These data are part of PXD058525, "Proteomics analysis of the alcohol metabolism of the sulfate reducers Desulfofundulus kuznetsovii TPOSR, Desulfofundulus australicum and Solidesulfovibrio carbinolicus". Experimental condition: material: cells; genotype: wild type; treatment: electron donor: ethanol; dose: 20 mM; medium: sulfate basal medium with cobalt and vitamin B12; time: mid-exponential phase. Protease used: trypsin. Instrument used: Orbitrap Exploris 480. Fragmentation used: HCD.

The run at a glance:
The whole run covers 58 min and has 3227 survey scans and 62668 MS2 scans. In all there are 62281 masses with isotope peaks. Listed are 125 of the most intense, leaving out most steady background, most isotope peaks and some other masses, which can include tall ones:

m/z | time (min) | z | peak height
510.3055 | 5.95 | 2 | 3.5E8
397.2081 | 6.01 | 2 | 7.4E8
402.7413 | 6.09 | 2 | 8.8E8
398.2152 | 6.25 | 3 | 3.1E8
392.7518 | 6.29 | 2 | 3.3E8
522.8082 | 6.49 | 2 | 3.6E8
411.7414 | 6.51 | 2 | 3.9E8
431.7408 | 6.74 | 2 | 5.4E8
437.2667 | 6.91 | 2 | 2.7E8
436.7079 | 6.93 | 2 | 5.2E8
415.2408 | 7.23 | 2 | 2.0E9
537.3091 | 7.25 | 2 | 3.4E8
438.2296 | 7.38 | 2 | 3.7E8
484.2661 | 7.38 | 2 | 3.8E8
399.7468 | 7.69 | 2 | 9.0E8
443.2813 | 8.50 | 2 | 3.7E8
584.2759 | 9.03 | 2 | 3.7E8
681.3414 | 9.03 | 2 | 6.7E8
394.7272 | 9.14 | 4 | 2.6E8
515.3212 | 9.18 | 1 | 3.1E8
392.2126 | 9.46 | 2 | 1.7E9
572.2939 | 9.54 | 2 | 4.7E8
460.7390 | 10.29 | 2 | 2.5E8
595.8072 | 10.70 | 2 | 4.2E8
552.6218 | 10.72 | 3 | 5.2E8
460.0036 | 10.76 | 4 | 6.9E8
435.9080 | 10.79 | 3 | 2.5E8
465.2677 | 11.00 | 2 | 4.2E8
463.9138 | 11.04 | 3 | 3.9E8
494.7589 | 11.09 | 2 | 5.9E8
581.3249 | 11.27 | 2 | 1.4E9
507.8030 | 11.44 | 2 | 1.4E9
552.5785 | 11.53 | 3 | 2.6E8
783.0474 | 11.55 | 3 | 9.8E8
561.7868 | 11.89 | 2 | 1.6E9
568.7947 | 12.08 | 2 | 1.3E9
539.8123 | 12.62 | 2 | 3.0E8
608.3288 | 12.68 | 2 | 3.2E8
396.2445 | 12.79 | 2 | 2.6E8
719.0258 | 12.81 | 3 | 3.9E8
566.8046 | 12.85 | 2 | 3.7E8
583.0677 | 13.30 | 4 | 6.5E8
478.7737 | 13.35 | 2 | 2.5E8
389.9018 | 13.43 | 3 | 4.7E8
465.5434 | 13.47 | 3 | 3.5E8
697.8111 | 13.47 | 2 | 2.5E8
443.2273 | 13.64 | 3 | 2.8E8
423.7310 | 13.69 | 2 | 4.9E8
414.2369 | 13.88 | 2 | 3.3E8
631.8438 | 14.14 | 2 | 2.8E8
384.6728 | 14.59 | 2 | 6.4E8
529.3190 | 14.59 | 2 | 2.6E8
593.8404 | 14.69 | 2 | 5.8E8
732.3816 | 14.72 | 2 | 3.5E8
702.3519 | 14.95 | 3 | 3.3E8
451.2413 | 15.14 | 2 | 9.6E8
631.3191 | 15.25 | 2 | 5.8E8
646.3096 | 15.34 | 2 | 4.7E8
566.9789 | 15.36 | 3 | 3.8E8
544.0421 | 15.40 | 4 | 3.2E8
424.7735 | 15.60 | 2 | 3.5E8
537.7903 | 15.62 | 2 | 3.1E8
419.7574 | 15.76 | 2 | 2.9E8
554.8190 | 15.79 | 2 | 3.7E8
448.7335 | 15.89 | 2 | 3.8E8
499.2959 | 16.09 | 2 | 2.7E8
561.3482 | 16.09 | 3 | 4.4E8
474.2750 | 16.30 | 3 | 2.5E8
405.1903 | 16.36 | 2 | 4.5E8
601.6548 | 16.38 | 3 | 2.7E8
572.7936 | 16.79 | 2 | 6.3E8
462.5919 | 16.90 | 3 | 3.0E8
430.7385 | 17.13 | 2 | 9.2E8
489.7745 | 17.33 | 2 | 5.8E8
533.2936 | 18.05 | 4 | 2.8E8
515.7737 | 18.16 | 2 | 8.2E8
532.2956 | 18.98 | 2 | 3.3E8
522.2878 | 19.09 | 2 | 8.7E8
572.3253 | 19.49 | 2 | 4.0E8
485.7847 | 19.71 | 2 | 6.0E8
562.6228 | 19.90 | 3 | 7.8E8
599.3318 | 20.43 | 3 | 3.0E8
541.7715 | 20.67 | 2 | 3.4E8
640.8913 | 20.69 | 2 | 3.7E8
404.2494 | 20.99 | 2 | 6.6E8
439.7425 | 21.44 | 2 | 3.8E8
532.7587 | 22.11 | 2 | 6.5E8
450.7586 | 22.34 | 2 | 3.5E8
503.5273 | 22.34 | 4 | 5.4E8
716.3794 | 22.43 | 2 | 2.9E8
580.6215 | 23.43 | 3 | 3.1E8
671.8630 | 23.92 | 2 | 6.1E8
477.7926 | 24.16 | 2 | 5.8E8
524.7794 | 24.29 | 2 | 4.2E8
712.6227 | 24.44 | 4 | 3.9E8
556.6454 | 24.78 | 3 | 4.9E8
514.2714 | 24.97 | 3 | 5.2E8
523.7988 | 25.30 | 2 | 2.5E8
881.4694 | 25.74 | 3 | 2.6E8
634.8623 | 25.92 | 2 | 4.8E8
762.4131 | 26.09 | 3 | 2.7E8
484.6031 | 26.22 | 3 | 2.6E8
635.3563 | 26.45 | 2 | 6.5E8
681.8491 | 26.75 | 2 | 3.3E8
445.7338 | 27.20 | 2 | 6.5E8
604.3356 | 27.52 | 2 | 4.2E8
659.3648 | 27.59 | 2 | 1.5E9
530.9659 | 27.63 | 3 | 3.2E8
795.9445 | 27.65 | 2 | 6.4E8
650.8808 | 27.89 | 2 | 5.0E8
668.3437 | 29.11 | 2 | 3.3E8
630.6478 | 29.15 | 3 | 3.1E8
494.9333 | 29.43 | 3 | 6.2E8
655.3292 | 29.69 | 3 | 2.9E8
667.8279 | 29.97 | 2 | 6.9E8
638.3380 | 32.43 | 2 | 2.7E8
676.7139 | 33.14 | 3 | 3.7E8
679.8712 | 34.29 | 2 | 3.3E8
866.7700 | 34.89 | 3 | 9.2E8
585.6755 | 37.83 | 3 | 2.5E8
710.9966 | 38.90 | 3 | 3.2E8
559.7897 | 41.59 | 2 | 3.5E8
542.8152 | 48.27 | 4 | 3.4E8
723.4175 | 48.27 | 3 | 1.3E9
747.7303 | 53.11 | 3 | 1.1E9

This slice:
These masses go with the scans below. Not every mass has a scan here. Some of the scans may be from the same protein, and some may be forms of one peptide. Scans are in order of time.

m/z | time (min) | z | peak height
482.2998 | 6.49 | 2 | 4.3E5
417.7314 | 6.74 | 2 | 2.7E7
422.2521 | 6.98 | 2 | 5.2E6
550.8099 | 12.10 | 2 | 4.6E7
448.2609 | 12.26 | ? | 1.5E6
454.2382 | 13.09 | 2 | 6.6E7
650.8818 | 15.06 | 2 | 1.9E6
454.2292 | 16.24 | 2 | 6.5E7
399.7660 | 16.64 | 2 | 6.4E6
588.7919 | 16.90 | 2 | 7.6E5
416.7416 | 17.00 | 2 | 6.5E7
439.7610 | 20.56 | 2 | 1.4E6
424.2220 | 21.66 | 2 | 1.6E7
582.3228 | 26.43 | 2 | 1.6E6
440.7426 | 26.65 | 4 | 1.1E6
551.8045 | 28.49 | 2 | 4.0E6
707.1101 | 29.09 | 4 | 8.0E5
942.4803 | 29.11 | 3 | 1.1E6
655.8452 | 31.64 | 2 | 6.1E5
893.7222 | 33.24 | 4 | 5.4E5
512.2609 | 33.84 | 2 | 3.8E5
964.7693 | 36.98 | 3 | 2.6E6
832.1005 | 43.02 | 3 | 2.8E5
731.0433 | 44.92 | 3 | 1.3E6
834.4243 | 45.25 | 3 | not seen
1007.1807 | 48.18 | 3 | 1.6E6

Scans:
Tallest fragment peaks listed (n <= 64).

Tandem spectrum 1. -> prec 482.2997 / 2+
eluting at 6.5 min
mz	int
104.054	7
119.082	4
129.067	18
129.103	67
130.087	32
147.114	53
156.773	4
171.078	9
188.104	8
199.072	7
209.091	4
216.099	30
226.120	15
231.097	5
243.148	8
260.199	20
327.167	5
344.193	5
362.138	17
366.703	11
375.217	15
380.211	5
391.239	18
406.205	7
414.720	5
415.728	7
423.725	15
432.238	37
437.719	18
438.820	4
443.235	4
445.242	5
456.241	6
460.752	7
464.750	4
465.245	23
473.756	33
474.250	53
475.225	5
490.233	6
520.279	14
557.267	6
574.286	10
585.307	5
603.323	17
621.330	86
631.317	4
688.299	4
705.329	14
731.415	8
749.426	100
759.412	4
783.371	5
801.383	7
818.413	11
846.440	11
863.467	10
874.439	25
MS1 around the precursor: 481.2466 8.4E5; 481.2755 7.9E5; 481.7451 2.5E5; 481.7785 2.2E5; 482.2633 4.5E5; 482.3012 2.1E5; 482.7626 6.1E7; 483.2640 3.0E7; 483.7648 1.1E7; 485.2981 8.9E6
Fragment annotation: no assignments
Top hit: unidentified
A peptide near this m/z would explain some peaks: TNKTEMLK, charge 2, m/z 482.76; its peaks: y1 147.114, b2 216.099, y2 260.199, b3 344.193, y3 391.239, b4 445.242, y4 520.279, b5 574.286, y5 621.330, y6 749.426, b7 818.413, y7 863.467

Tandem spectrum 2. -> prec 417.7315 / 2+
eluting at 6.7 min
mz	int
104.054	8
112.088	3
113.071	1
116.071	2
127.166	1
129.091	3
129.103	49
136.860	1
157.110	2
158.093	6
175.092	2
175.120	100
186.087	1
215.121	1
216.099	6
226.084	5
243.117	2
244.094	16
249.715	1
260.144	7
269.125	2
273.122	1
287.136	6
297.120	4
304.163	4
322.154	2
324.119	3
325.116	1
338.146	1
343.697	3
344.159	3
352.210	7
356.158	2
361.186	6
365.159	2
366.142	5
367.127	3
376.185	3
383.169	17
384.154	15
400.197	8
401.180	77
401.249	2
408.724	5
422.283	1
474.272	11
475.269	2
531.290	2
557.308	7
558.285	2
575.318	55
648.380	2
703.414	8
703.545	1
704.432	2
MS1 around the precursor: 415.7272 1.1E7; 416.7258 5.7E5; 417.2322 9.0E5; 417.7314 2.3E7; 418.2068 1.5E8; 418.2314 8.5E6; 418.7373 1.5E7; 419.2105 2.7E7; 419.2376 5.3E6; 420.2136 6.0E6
Fragment annotation:
mz,ion
175.120,y1 +R
575.318,y5
703.414,y6 +K
352.210,y6++
260.144,b2 +MK
361.186,b3 +T
474.272,b4 +I
157.110,y1-H2O
158.093,y1-NH3
273.122,y2-NH3
557.308,y5-H2O
558.285,y5-NH3
343.697,y6-NH3++
243.117,b2-NH3
344.159,b3-NH3
322.154,b6-NH3++
408.724,parent-H2O++
104.054,immonium M
112.088,immonium R-NH3
Top hit: MKTIADR (near certain)

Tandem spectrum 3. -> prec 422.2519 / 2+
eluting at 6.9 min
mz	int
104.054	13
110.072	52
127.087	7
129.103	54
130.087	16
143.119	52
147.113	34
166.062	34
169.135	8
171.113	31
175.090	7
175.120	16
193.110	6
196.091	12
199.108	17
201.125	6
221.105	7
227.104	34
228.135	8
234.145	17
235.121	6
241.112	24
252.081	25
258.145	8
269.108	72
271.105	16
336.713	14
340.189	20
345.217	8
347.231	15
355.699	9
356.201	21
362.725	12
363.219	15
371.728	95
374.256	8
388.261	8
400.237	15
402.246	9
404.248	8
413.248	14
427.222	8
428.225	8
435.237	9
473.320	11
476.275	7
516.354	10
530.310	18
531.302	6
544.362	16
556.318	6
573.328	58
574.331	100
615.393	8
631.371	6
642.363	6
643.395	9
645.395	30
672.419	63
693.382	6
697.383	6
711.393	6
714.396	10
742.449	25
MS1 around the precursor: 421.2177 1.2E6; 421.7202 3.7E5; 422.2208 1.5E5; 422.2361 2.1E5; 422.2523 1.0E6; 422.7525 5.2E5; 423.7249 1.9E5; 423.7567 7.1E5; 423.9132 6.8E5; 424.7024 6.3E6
Fragment annotation:
mz,ion
147.113,y1 +K
388.261,y3 +IQ
516.354,y4 +K
645.395,y5 +E
742.449,y6 +P
371.728,y6++
199.108,b2 +TP
129.103,y1-H2O
130.087,y1-NH3
258.145,y2-NH3
362.725,y6-H2O++
363.219,y6-NH3++
171.113,a2
413.248,parent-H2O++
Top hit: TPEKIQK (near certain)

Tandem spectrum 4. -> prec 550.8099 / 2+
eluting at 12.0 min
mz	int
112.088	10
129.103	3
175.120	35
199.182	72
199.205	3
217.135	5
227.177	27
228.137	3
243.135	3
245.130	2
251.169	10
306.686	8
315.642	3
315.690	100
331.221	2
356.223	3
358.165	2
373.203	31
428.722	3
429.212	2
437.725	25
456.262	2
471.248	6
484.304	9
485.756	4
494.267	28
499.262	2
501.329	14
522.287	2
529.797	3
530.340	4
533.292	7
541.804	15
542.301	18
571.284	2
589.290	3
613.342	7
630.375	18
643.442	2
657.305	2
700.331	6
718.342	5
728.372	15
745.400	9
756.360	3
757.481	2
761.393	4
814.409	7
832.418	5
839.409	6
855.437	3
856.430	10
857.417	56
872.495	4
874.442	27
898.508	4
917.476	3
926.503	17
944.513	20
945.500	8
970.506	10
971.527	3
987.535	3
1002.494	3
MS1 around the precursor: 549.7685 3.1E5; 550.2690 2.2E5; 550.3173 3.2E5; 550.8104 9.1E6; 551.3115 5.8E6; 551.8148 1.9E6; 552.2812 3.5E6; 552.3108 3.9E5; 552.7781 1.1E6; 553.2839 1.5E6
Fragment annotation:
mz,ion
175.120,y1 +R
331.221,y2 +R
501.329,y4 +GL
251.169,y4++
630.375,y5 +E
315.690,y5++
745.400,y6 +D
373.203,y6++
874.442,y7 +E
437.725,y7++
987.535,y8 +I
494.267,y8++
227.177,b2 +LI
356.223,b3 +E
471.248,b4 +D
657.305,b6 +EG
926.503,b8 +LR
484.304,y4-NH3
613.342,y5-NH3
306.686,y5-H2O++
728.372,y6-NH3
856.430,y7-H2O
857.417,y7-NH3
428.722,y7-H2O++
429.212,y7-NH3++
970.506,y8-NH3
485.756,y8-NH3++
199.182,a2
898.508,a8
541.804,parent-H2O++
542.301,parent-NH3++
243.135,int. IE
358.165,int. IED
456.262,int. EGLR
112.088,immonium R-NH3
Top hit: LIEDEGLRR (near certain)

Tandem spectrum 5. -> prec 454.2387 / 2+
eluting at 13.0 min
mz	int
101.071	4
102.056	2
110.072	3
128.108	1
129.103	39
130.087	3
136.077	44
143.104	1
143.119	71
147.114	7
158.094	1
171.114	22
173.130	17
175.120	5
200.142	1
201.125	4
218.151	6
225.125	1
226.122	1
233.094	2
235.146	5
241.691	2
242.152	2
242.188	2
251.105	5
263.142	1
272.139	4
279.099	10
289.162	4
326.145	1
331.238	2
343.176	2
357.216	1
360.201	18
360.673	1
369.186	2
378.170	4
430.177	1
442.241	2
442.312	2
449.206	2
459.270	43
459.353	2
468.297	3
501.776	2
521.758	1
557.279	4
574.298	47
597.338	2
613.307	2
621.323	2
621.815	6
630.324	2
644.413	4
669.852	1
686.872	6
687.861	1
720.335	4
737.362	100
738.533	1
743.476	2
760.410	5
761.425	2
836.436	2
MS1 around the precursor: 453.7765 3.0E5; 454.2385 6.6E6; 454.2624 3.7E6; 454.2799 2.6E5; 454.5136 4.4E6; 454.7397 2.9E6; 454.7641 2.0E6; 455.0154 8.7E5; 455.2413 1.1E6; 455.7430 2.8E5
Fragment annotation:
mz,ion
175.120,y1 +R
289.162,y2 +N
360.201,y3 +A
459.270,y4 +V
574.298,y5 +D
737.362,y6 +Y
369.186,y6++
836.436,y7 +V
171.114,b2 +AV
449.206,b4 +YD
158.094,y1-NH3
272.139,y2-NH3
343.176,y3-NH3
442.241,y4-NH3
720.335,y6-NH3
360.673,y6-NH3++
143.119,a2
235.146,int. VY-CO
251.105,int. YD-CO
263.142,int. VY
279.099,int. YD
378.170,int. VYD
136.077,immonium Y
Top hit: AVYDVANR (near certain)

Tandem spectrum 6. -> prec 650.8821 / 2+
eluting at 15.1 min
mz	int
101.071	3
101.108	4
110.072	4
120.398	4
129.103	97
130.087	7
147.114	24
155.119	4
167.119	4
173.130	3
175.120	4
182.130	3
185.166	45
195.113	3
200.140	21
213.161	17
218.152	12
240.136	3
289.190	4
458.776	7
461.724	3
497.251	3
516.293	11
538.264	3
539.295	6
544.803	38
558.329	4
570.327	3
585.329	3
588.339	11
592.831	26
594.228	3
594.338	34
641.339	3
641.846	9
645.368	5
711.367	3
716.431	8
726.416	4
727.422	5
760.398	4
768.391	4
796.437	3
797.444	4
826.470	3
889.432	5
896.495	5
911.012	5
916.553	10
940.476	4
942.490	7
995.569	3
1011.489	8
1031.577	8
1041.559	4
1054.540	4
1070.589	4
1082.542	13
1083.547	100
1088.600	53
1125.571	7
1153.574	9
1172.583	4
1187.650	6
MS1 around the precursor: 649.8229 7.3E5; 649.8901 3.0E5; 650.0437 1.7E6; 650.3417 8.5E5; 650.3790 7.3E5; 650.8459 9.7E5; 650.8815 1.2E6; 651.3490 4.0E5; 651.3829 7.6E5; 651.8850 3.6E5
Fragment annotation:
mz,ion
147.114,y1 +K
588.339,y5
716.431,y6 +K
916.553,y8 +SI
458.776,y8++
1031.577,y9 +N[Deamidated]
516.293,y9++
1088.600,y10 +G
544.803,y10++
594.338,y11++ +V
213.161,b2 +IV
585.329,b6
1041.559,b10
129.103,y1-H2O
130.087,y1-NH3
570.327,y5-H2O
1070.589,y10-H2O
185.166,a2
101.071,immonium Q
101.108,immonium K
Top hit: IVGN[Deamidated]SIKAEQLK (near certain)

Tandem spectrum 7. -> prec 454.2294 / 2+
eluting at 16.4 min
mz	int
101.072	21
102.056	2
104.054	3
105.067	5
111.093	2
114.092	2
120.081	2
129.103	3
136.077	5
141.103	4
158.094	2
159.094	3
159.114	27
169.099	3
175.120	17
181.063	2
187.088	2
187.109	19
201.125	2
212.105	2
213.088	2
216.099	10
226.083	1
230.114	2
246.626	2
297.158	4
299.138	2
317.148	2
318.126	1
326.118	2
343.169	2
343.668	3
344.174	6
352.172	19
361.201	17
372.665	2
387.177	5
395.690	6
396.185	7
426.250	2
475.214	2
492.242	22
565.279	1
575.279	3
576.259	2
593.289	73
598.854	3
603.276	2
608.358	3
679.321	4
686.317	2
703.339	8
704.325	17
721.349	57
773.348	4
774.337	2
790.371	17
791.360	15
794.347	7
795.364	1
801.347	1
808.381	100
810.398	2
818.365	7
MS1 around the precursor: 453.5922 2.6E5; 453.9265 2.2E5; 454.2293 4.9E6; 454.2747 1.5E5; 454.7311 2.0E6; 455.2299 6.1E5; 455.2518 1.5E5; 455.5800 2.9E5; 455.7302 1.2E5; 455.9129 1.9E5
Fragment annotation:
mz,ion
175.120,y1 +R
361.201,y2 +W
492.242,y3 +M
593.289,y4 +T
721.349,y5 +Q
808.381,y6 +S
187.109,b2 +VS
158.094,y1-NH3
344.174,y2-NH3
475.214,y3-NH3
575.279,y4-H2O
576.259,y4-NH3
703.339,y5-H2O
704.325,y5-NH3
352.172,y5-H2O++
790.371,y6-H2O
791.360,y6-NH3
395.690,y6-H2O++
396.185,y6-NH3++
169.099,b2-H2O
297.158,b3-H2O
159.114,a2
212.105,int. QT-H2O
216.099,int. SQ
230.114,int. QT
299.138,int. SQT-H2O
317.148,int. SQT
318.126,int. MW
101.072,immonium Q
104.054,immonium M
159.094,immonium W
Top hit: VSQTMWR (near certain)

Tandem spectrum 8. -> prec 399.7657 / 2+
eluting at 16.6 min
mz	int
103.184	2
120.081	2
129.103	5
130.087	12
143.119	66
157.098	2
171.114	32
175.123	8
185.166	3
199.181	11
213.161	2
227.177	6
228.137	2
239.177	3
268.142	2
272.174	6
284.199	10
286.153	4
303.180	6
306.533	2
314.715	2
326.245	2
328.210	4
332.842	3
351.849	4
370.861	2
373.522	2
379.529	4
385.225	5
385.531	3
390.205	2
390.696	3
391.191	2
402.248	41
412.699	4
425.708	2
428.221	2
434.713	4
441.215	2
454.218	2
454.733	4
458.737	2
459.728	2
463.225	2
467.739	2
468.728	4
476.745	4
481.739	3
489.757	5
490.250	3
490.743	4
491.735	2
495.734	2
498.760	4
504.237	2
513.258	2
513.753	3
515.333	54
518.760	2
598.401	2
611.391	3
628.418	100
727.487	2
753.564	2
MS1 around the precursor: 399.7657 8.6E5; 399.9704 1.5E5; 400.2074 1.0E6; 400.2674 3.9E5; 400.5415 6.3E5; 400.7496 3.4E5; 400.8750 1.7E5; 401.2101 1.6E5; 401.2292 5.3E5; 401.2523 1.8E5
Fragment annotation:
mz,ion
303.180,y2 +QR
402.248,y3 +V
515.333,y4 +L
628.418,y5 +L
314.715,y5++
727.487,y6 +V
171.114,b2 +AV
284.199,b3 +L
286.153,y2-NH3
385.225,y3-NH3
611.391,y5-NH3
143.119,a2
185.166,int. VL-CO
199.181,int. LL-CO
213.161,int. VL
227.177,int. LL
228.137,int. VQ
326.245,int. VLL
Top hit: AVLLVQR (near certain)

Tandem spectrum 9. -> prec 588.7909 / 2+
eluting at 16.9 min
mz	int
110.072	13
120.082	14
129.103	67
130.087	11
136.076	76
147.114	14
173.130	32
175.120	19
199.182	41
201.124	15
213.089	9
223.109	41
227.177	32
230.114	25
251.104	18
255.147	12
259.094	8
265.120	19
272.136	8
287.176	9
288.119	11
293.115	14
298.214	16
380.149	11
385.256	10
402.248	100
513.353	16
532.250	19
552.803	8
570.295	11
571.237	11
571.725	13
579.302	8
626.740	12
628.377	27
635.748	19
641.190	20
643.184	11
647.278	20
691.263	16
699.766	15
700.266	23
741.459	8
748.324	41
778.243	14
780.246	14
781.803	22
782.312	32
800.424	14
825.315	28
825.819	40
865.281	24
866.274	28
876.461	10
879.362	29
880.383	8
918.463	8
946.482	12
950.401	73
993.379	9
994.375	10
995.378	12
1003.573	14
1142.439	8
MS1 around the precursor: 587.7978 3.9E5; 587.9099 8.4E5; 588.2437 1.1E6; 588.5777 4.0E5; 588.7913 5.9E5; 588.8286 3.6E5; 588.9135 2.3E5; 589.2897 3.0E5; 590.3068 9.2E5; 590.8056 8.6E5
Fragment annotation:
mz,ion
175.120,y1 +R
532.250,y6
647.278,y7 +D
748.324,y8 +T
879.362,y9 +M
950.401,y10 +A
227.177,b2 +LL
298.214,b3 +A
272.136,y3-NH3
199.182,a2
Top hit: LLAMTDGGEGGR (near certain)

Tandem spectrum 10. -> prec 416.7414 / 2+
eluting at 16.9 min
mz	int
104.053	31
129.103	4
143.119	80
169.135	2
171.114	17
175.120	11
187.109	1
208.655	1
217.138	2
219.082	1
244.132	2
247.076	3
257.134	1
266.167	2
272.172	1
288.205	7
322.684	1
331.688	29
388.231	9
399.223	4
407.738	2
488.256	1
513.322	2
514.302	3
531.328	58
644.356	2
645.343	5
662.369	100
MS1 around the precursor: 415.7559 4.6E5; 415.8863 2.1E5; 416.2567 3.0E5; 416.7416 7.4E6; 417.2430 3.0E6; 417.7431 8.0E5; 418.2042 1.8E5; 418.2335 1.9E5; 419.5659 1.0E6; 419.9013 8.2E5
Fragment annotation:
mz,ion
175.120,y1 +R
288.205,y2 +L
531.328,y4 +DK
266.167,y4++
662.369,y5 +M
331.688,y5++
388.231,y6++ +L
171.114,b2 +GL
513.322,y4-H2O
514.302,y4-NH3
644.356,y5-H2O
645.343,y5-NH3
322.684,y5-H2O++
143.119,a2
407.738,parent-H2O++
219.082,int. MD-CO
244.132,int. DK
247.076,int. MD
488.256,int. LMDK
104.053,immonium M
Top hit: GLMDKLR (likely)

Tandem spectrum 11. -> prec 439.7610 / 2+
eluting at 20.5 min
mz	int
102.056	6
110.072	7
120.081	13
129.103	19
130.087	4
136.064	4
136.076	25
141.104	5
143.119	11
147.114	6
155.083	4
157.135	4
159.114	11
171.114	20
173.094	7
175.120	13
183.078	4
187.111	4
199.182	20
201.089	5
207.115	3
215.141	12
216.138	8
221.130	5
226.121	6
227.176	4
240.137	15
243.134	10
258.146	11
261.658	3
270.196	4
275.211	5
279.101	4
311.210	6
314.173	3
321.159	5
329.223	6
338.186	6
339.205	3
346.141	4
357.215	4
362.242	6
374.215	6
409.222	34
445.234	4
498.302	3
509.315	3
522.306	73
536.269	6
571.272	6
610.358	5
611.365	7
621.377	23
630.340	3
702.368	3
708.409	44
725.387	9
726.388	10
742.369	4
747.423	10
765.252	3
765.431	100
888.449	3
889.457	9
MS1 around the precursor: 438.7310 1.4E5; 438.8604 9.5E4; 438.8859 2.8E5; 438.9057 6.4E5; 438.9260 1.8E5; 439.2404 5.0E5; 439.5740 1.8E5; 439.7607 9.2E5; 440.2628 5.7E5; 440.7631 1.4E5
Fragment annotation:
mz,ion
175.120,y1 +R
338.186,y2 +Y
409.222,y3 +A
522.306,y4 +L
261.658,y4++
621.377,y5 +V
708.409,y6 +S
765.431,y7 +G
171.114,b2 +LG
258.146,b3 +S
357.215,b4 +V
321.159,y2-NH3
747.423,y7-H2O
374.215,y7-H2O++
240.137,b3-H2O
339.205,b4-H2O
143.119,a2
329.223,a4
159.114,int. SV-CO
187.111,int. SV
136.076,immonium Y
Top hit: LGSVLAYR (near certain)
Likely co-fragmented peptide: ILEAYDTFSKK, charge 3, m/z 438.91; its peaks: y1 147.114, b2 227.176, y2 275.211, y3 362.242, y4 509.315, y5 610.358, y6 725.387, y7 888.449

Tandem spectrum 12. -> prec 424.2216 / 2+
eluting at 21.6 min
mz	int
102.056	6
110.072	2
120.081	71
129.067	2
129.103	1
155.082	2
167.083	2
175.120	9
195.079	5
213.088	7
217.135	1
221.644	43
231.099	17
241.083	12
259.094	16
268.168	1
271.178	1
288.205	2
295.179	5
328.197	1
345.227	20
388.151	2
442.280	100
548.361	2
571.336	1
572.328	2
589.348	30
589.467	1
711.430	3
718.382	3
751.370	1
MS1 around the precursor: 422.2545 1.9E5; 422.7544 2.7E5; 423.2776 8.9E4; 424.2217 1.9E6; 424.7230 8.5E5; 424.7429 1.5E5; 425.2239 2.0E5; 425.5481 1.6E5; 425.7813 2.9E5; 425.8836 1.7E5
Fragment annotation:
mz,ion
175.120,y1 +R
288.205,y2 +L
345.227,y3 +G
442.280,y4 +P
221.644,y4++
589.348,y5 +F
295.179,y5++
259.094,b2 +EE
271.178,y2-NH3
328.197,y3-NH3
572.328,y5-NH3
241.083,b2-H2O
388.151,b3-H2O
102.056,a1
231.099,a2
155.082,int. PG
268.168,int. PGL
120.081,immonium F
Top hit: EEFPGLR (near certain)

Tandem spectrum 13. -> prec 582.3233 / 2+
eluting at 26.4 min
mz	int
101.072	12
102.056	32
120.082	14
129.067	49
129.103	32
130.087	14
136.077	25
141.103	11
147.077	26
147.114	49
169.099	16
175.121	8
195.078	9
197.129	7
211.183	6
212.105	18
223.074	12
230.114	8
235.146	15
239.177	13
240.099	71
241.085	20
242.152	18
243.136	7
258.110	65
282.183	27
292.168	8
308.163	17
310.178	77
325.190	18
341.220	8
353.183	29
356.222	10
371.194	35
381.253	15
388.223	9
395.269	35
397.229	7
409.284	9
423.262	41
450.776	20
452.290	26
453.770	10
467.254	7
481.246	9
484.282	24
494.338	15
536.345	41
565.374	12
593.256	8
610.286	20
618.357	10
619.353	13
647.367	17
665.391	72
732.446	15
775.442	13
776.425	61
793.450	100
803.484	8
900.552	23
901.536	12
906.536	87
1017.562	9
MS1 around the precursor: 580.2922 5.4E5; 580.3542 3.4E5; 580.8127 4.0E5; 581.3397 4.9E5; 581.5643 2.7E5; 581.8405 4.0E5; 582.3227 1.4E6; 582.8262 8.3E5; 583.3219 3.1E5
Fragment annotation:
mz,ion
147.114,y1 +K
310.178,y2 +Y
423.262,y3 +L
536.345,y4 +L
665.391,y5 +E
793.450,y6 +Q
397.229,y6++
906.536,y7 +I
453.770,y7++
258.110,b2 +EQ
371.194,b3 +I
129.103,y1-H2O
130.087,y1-NH3
292.168,y2-H2O
775.442,y6-H2O
776.425,y6-NH3
388.223,y6-H2O++
1017.562,y8-NH3
240.099,b2-H2O
241.085,b2-NH3
353.183,b3-H2O
481.246,b4-H2O
610.286,b5-H2O
102.056,a1
230.114,a2
242.152,int. QI
243.136,int. EL
356.222,int. ELL
484.282,int. IQEL
101.072,immonium Q
136.077,immonium Y
Top hit: EQIQELLYK (near certain)

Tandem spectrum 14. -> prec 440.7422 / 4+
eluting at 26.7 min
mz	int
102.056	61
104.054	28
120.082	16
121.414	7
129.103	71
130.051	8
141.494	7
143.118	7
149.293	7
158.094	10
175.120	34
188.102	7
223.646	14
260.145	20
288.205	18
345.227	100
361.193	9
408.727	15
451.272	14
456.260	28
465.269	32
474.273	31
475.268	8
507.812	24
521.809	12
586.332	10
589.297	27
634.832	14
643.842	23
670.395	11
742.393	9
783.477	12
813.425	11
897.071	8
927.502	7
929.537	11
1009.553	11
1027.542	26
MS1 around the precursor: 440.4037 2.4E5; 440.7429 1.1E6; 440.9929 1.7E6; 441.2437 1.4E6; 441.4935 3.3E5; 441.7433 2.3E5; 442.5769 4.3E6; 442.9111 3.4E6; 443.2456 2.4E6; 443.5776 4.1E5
Compared with scan 2, the neutral mass is about 925.49 Da heavier. The peaks in common include that scan's b2, b3, b4 and y1.
Fragment annotation:
mz,ion
175.120,y1 +R
288.205,y2 +L
345.227,y3 +G
589.297,y5 +DE
260.145,b2 +MK
361.193,b3 +T
474.273,b4 +I
408.727,b7++ +ADR
929.537,b8 +L
465.269,b8++
521.809,b9++ +I
586.332,b10++ +E
643.842,b11++ +D
158.094,y1-NH3
456.260,y4-H2O
742.393,y13-NH3++
102.056,immonium E
104.054,immonium M
Top hit: MKTIADRLIEDEGLR (near certain)

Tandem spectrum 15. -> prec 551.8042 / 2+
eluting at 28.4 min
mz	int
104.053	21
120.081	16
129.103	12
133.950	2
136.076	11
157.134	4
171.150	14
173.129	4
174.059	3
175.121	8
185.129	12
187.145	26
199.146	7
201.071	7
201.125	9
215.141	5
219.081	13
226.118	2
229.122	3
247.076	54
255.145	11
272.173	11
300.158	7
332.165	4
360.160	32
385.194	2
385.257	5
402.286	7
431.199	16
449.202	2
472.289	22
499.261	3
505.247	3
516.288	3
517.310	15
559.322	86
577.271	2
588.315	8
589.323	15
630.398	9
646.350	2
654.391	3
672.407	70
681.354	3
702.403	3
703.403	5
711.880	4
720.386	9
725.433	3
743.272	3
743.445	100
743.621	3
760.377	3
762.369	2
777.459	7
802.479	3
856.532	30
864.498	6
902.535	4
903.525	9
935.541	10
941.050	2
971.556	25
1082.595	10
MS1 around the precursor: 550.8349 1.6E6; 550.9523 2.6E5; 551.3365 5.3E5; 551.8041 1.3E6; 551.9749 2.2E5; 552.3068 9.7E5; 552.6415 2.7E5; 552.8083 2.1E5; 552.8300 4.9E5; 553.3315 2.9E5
Fragment annotation:
mz,ion
175.121,y1 +R
272.173,y2 +P
385.257,y3 +L
472.289,y4 +S
559.322,y5 +S
672.407,y6 +L
743.445,y7 +A
856.532,y8 +I
971.556,y9 +D
247.076,b2 +MD
360.160,b3 +I
431.199,b4 +A
255.145,y2-NH3
654.391,y6-H2O
725.433,y7-H2O
219.081,a2
332.165,a3
157.134,int. IA-CO
173.129,int. LS-CO
185.129,int. IA
201.125,int. LS
300.158,int. DIA
104.053,immonium M
Top hit: MDIALSSLPR (near certain)

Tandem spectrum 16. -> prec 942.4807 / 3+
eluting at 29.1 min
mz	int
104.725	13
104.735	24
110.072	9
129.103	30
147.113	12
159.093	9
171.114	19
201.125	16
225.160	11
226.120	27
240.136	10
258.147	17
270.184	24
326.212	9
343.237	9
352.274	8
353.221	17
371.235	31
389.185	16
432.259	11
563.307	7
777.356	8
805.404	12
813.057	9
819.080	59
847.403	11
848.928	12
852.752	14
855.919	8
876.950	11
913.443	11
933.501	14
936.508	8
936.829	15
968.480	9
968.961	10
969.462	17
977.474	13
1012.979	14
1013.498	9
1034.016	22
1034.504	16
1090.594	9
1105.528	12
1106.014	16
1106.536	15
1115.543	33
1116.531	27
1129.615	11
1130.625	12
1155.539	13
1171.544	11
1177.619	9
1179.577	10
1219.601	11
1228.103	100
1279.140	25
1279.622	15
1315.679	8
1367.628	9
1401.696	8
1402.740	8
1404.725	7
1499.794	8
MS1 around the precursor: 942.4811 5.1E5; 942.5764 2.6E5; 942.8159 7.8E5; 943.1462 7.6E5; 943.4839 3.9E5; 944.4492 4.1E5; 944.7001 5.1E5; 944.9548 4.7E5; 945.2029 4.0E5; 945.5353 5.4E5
Fragment annotation:
mz,ion
147.113,y1 +K
432.259,y3 +WV
563.307,y4 +M
805.404,y6 +NQ
1090.594,y9 +ATL
1177.619,y10 +S
1401.696,y12 +SH
855.919,y15++ +TAH
913.443,y16++ +D
977.474,y17++ +Q
1034.016,y18++ +I
1115.543,y19++ +Y
1179.577,y20++ +Q
1228.103,y21++ +P
852.752,y22+++ +T
171.114,b2 +LG
270.184,b3 +V
371.235,b4 +T
129.103,y1-H2O
847.403,y15-NH3++
968.480,y17-H2O++
968.961,y17-NH3++
1106.536,y19-H2O++
1219.601,y21-NH3++
353.221,b4-H2O
343.237,a4
201.125,int. VT
226.120,int. PQ
240.136,int. GVT-H2O
258.147,int. GVT
389.185,int. PQY
110.072,immonium H
159.093,immonium W
969.462,y17-NH3++ 13C
Top hit: LGVTPQYIQDTAHSHSATLNQMWVK (near certain)

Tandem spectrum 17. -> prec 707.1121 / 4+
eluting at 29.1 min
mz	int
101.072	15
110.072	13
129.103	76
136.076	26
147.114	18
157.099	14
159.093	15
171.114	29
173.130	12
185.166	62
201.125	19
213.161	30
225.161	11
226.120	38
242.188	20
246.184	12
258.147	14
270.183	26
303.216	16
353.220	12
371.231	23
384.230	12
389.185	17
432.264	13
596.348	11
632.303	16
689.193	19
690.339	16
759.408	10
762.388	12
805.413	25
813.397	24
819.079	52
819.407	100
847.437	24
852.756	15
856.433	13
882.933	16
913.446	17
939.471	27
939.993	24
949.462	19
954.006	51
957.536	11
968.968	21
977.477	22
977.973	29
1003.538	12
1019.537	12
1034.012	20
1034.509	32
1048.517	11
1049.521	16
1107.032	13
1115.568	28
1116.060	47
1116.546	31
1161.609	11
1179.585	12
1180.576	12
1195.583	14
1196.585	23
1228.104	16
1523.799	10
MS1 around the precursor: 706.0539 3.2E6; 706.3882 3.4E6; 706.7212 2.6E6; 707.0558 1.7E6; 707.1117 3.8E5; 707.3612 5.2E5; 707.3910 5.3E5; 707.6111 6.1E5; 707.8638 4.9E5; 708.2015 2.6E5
The same neutral mass as scan 16, in a different charge state and at about the same time. Recurring here: scan 16's y3, y6, y16++, y17++, y18++, y20++, y21++ and y22+++.
Fragment annotation:
mz,ion
147.114,y1 +K
246.184,y2 +V
432.264,y3 +W
805.413,y6 +NQM
1019.537,y8 +TL
913.446,y16++
977.477,y17++ +Q
1034.012,y18++ +I
1179.585,y20++ +QY
1228.104,y21++ +P
819.079,y21+++
852.756,y22+++ +T
171.114,b2 +LG
270.183,b3 +V
371.231,b4 +T
596.348,b6 +PQ
759.408,b7 +Y
1115.568,b10 +IQD
129.103,y1-H2O
968.968,y17-NH3++
1107.032,y19-NH3++
353.220,b4-H2O
242.188,a3
258.147,int. GVT
389.185,int. PQY
101.072,immonium Q
110.072,immonium H
136.076,immonium Y
159.093,immonium W
819.407,y21+++ 13C
977.973,y17++ 13C
1034.509,y18++ 13C
Top hit: LGVTPQYIQDTAHSHSATLNQMWVK (near certain)

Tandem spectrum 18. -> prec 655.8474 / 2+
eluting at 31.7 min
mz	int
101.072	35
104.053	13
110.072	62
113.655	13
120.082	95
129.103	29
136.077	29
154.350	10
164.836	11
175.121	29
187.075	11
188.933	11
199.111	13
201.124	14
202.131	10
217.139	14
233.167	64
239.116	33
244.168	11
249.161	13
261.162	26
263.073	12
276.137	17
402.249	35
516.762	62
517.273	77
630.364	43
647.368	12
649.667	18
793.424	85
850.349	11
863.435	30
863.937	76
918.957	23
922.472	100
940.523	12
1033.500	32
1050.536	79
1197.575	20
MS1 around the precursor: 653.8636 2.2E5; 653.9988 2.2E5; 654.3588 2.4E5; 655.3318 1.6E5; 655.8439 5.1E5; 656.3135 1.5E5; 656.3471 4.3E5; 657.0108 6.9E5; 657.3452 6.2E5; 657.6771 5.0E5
Fragment annotation:
mz,ion
175.121,y1 +R
402.249,y3 +NL
517.273,y4 +D
630.364,y5 +I
793.424,y6 +Y
922.472,y7 +E
1050.536,y8 +Q
1197.575,y9 +F
261.162,b2 +LF
1033.500,y8-NH3
516.762,y8-H2O++
233.167,a2
276.137,int. FQ
101.072,immonium Q
120.082,immonium F
136.077,immonium Y
Top hit: LFQEYIDNLR (near certain)

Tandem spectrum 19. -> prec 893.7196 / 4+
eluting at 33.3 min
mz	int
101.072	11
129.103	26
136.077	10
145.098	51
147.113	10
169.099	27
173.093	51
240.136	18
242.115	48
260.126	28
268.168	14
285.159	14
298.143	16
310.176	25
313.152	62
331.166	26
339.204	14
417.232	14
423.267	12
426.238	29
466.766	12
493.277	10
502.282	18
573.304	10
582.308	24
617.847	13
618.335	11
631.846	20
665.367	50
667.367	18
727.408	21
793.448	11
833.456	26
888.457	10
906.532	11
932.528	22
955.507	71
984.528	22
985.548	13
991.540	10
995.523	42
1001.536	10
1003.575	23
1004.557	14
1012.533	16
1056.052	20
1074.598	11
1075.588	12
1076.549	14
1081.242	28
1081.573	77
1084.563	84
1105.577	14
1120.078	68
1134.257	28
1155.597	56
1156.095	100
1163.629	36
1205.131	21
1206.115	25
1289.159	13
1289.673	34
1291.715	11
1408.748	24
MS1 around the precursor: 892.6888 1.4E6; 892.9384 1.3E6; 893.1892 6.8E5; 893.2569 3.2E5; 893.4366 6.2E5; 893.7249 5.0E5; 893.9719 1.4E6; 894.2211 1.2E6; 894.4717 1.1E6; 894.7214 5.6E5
Relative to scan 13, the neutral mass is about 2408.22 Da heavier. Shared peaks include scan 13's y1, y2, y3, y6 and y7.
Fragment annotation:
mz,ion
147.113,y1 +K
310.176,y2 +Y
423.267,y3 +L
793.448,y6 +QEL
906.532,y7 +I
1163.629,y9 +EQ
1291.715,y10 +K
955.507,y16++
1012.533,y17++ +N
1056.052,y18++ +S
1084.563,y19++ +G
1120.078,y20++ +A
1155.597,y21++ +A
1205.131,y22++ +V
1289.159,y24++ +PA
1408.748,y27++ +PAA
1081.242,y31+++
173.093,b2 +TA
260.126,b3 +S
331.166,b4 +A
995.523,b11
582.308,b13++ +PA
631.846,b14++ +V
667.367,b15++ +A
129.103,y1-H2O
242.115,b3-H2O
313.152,b4-H2O
573.304,b13-H2O++
145.098,a2
169.099,int. AP
240.136,int. APA
268.168,int. PAV
298.143,int. PAE
339.204,int. APAV
426.238,int. PAEK
101.072,immonium Q
136.077,immonium Y
1081.573,y31+++ 13C
1156.095,y21++ 13C
Top hit: TASAPAEKPAAPAVAAGSNPSYEAAKEQIQELLYK (near certain)

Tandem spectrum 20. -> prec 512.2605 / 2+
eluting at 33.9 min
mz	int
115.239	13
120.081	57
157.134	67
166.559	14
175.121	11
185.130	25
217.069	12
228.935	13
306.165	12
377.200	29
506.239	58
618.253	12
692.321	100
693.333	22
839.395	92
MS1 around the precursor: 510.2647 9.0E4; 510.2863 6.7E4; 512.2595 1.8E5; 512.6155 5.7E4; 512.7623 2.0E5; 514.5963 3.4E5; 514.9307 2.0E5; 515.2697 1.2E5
Fragment annotation:
mz,ion
175.121,y1 +R
377.200,y3 +MA
506.239,y4 +E
692.321,y5 +W
839.395,y6 +F
185.130,b2 +AL
157.134,a2
120.081,immonium F
Top hit: ALFWEMAR (near certain)

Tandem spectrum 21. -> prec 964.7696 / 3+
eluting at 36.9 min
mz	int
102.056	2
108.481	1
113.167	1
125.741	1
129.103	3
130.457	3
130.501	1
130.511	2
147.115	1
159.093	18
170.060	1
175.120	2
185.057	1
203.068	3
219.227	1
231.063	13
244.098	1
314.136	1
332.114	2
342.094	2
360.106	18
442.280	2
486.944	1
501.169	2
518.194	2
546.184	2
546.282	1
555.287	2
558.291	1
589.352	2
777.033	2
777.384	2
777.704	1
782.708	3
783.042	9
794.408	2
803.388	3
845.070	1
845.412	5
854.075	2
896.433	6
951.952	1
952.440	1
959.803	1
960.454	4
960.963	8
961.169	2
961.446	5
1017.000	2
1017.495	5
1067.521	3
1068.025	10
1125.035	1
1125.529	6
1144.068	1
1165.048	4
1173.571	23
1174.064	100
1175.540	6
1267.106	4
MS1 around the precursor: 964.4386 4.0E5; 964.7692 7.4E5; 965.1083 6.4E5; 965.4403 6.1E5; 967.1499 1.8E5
Fragment annotation:
mz,ion
175.120,y1 +R
442.280,y4 +PGL
589.352,y5 +F
803.388,y13++
896.433,y14++ +W
960.454,y15++ +Q
1017.000,y16++ +L
1067.521,y17++ +T
1125.035,y18++ +D
1173.571,y19++ +P
231.063,b2 +DD
360.106,b3 +E
546.184,b4 +W
951.952,y15-NH3++
1165.048,y19-NH3++
342.094,b3-H2O
203.068,a2
332.114,a3
518.194,a4
314.136,int. PDT
102.056,immonium E
159.093,immonium W
960.963,y15++ 13C
1017.495,y16++ 13C
1068.025,y17++ 13C
1125.529,y18++ 13C
1174.064,y19++ 13C
Top hit: DDEWPDTLQWQEEESREEFPGLR isolated at M+1 (very likely); DDEWPDTLQ[Deamidated]WQEEESREEFPGLR (long shot)
A deamidated peptide is hard to tell from a heavier isotope of the unmodified one.

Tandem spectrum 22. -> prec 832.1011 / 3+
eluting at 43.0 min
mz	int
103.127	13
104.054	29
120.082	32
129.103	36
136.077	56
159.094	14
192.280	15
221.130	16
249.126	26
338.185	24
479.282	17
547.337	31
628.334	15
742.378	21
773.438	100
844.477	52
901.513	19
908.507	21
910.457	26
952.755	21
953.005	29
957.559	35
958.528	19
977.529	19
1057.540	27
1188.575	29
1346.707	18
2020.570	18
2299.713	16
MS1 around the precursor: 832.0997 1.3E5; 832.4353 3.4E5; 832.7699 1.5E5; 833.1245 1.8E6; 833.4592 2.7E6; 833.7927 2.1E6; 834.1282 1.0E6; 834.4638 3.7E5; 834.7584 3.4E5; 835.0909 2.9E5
Fragment annotation:
mz,ion
547.337,y4
773.438,y6 +PE
844.477,y7 +A
957.559,y8 +I
479.282,y8++
910.457,b9
1057.540,b10 +F
1188.575,b11 +M
104.054,immonium M
120.082,immonium F
136.077,immonium Y
Top hit: IPLDVEGADFMYSVIAPEPKFR (very likely)

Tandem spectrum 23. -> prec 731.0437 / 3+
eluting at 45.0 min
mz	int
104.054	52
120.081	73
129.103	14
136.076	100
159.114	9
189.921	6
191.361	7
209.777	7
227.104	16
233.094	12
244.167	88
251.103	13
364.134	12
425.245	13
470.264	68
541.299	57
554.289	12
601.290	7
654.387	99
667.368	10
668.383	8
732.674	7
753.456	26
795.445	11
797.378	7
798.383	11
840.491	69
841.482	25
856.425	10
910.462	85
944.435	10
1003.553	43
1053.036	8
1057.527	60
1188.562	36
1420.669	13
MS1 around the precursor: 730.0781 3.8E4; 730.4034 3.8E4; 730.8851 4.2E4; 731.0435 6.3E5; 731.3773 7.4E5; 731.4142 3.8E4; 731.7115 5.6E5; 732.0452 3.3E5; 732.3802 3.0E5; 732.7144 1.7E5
Relative to scan 22, this peptide measures about 303.17 Da lighter. Shared peaks include scan 22's b9, b10 and b11. Moved by the same mass: that scan's y4 to 244.167 (y2 here), y6 to 470.264 (y4 here), y7 to 541.299 (y5 here), y8 to 654.387 (y6 here).
Fragment annotation:
mz,ion
244.167,y2 +PK
470.264,y4 +PE
541.299,y5 +A
654.387,y6 +I
753.456,y7 +V
840.491,y8 +S
1003.553,y9 +Y
667.368,b6
910.462,b9 +GAD
1057.527,b10 +F
1188.562,b11 +M
129.103,y1-H2O
227.104,int. PE
233.094,int. YS-H2O
251.103,int. YS
425.245,int. PLDV
554.289,int. PLDVE
104.054,immonium M
120.081,immonium F
136.076,immonium Y
Top hit: IPLDVEGADFMYSVIAPEPK (near certain)

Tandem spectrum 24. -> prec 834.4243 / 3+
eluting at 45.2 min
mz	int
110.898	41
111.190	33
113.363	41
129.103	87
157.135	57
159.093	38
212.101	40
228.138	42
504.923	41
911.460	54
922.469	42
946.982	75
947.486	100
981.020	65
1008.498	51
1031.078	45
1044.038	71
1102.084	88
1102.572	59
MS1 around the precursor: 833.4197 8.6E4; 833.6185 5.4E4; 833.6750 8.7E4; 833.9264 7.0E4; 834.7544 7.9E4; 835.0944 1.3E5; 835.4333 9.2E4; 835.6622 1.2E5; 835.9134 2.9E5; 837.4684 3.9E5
Fragment annotation: no assignments
Top hit: unknown

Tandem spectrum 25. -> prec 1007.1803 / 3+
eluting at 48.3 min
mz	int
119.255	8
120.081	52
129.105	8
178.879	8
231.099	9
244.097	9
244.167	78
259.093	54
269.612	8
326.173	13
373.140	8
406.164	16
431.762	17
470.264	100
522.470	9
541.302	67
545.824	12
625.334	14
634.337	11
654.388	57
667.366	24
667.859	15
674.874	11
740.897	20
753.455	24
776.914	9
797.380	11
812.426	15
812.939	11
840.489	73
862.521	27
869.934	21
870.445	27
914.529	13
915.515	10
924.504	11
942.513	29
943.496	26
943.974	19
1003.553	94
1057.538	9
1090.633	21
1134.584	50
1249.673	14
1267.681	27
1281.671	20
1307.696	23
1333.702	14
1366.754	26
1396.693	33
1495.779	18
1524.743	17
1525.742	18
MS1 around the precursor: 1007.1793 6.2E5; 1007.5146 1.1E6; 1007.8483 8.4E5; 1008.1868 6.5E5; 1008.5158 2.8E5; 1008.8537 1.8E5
Compared with scan 23, the neutral mass is about 828.41 Da heavier. Shared peaks include that scan's y2, y4, y5, y6, y7, y8 and y9. Shifted by that mass: scan 23's b6 to 1495.779 (b13 here).
Fragment annotation:
mz,ion
244.167,y2 +PK
470.264,y4 +PE
541.302,y5 +A
654.388,y6 +I
753.455,y7 +V
840.489,y8 +S
1003.553,y9 +Y
1134.584,y10 +M
1281.671,y11 +F
1396.693,y12 +D
1524.743,y14 +GA
1307.696,y24++
259.093,b2 +EE
406.164,b3 +F
942.513,b8
1267.681,b11 +PLD
634.337,b11++
1366.754,b12 +V
1495.779,b13 +E
776.914,b14++ +G
812.426,b15++ +A
869.934,b16++ +D
129.105,y1-H2O
924.504,b8-H2O
1249.673,b11-H2O
625.334,b11-H2O++
674.874,b12-H2O++
231.099,a2
244.097,int. GAD
326.173,int. PLD
373.140,int. EGAD
120.081,immonium F
1525.742,y14 13C
Top hit: EEFPGLRIPLDVEGADFMYSVIAPEPK (near certain)

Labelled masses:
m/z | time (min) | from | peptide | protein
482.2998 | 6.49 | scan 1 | unknown | -
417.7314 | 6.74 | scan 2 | MKTIADR | (Fe-S)-binding protein (A0A4P6HGJ0)
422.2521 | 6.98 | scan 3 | TPEKIQK | (Fe-S)-binding protein (A0A4P6HGJ0)
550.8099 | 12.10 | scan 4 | LIEDEGLRR | (Fe-S)-binding protein (A0A4P6HGJ0)
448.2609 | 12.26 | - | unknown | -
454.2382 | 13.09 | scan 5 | AVYDVANR | (Fe-S)-binding protein (A0A4P6HGJ0)
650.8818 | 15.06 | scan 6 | IVGN[Deamidated]SIKAEQLK | (Fe-S)-binding protein (A0A4P6HGJ0)
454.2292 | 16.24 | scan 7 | VSQTMWR | (Fe-S)-binding protein (A0A4P6HGJ0)
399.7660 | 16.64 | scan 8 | AVLLVQR | Peptidylprolyl isomerase (A0A4P6I182)
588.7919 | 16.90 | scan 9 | LLAMTDGGEGGR | diguanylate cyclase (A0A4P6HNB5)
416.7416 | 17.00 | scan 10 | GLMDKLR (uncertain) | (Fe-S)-binding protein (A0A4P6HGJ0), if the peptide is right
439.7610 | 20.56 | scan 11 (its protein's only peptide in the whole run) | LGSVLAYR | Damage-inducible protein DinB (A0A4P6HHP5) (rests on one peptide)
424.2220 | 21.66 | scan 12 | EEFPGLR | (Fe-S)-binding protein (A0A4P6HGJ0)
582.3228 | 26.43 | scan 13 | EQIQELLYK | Peptidylprolyl isomerase (A0A4P6I182)
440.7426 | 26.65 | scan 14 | MKTIADRLIEDEGLR | (Fe-S)-binding protein (A0A4P6HGJ0)
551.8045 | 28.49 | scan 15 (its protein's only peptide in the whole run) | MDIALSSLPR | Nucleoside transporter/FeoB GTPase Gate domain-containing protein (A0A4V0YR76) (rests on one peptide)
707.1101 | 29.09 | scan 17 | LGVTPQYIQDTAHSHSATLNQMWVK | (Fe-S)-binding protein (A0A4P6HGJ0)
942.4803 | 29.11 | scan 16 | LGVTPQYIQDTAHSHSATLNQMWVK | (Fe-S)-binding protein (A0A4P6HGJ0)
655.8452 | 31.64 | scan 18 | LFQEYIDNLR | Peptidylprolyl isomerase (A0A4P6I182)
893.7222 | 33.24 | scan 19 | TASAPAEKPAAPAVAAGSNPSYEAAKEQIQELLYK | Peptidylprolyl isomerase (A0A4P6I182)
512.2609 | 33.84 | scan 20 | ALFWEMAR | diguanylate cyclase (A0A4P6HNB5)
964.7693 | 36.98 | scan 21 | DDEWPDTLQWQEEESREEFPGLR isolated at M+1 | (Fe-S)-binding protein (A0A4P6HGJ0)
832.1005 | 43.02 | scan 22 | IPLDVEGADFMYSVIAPEPKFR | (Fe-S)-binding protein (A0A4P6HGJ0)
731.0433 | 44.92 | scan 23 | IPLDVEGADFMYSVIAPEPK | (Fe-S)-binding protein (A0A4P6HGJ0)
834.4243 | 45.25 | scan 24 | unknown | -
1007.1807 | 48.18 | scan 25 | EEFPGLRIPLDVEGADFMYSVIAPEPK | (Fe-S)-binding protein (A0A4P6HGJ0)

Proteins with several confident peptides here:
- Scans 2, 3, 4, 5, 6, 7, 12, 14, 16, 17, 21, 22, 23 and 25: 13 peptides of (Fe-S)-binding protein (C3Y92_01880, A0A4P6HGJ0, Solidesulfovibrio carbinolicus). These scans cover residues 1-16, 22-28, 76-82, 136-205, 276-283 and 380-391 of its 437 residues. Scan 10 may belong here too.
- Scans 8, 13, 18 and 19: 4 peptides of Peptidylprolyl isomerase (C3Y92_09950, A0A4P6I182, Solidesulfovibrio carbinolicus). These scans cover residues 265-306 and 312-321 of its 330 residues.
- Scans 9 and 20: 2 peptides of diguanylate cyclase (C3Y92_16435, A0A4P6HNB5, Solidesulfovibrio carbinolicus). These scans cover residues 220-231 and 364-371 of its 517 residues.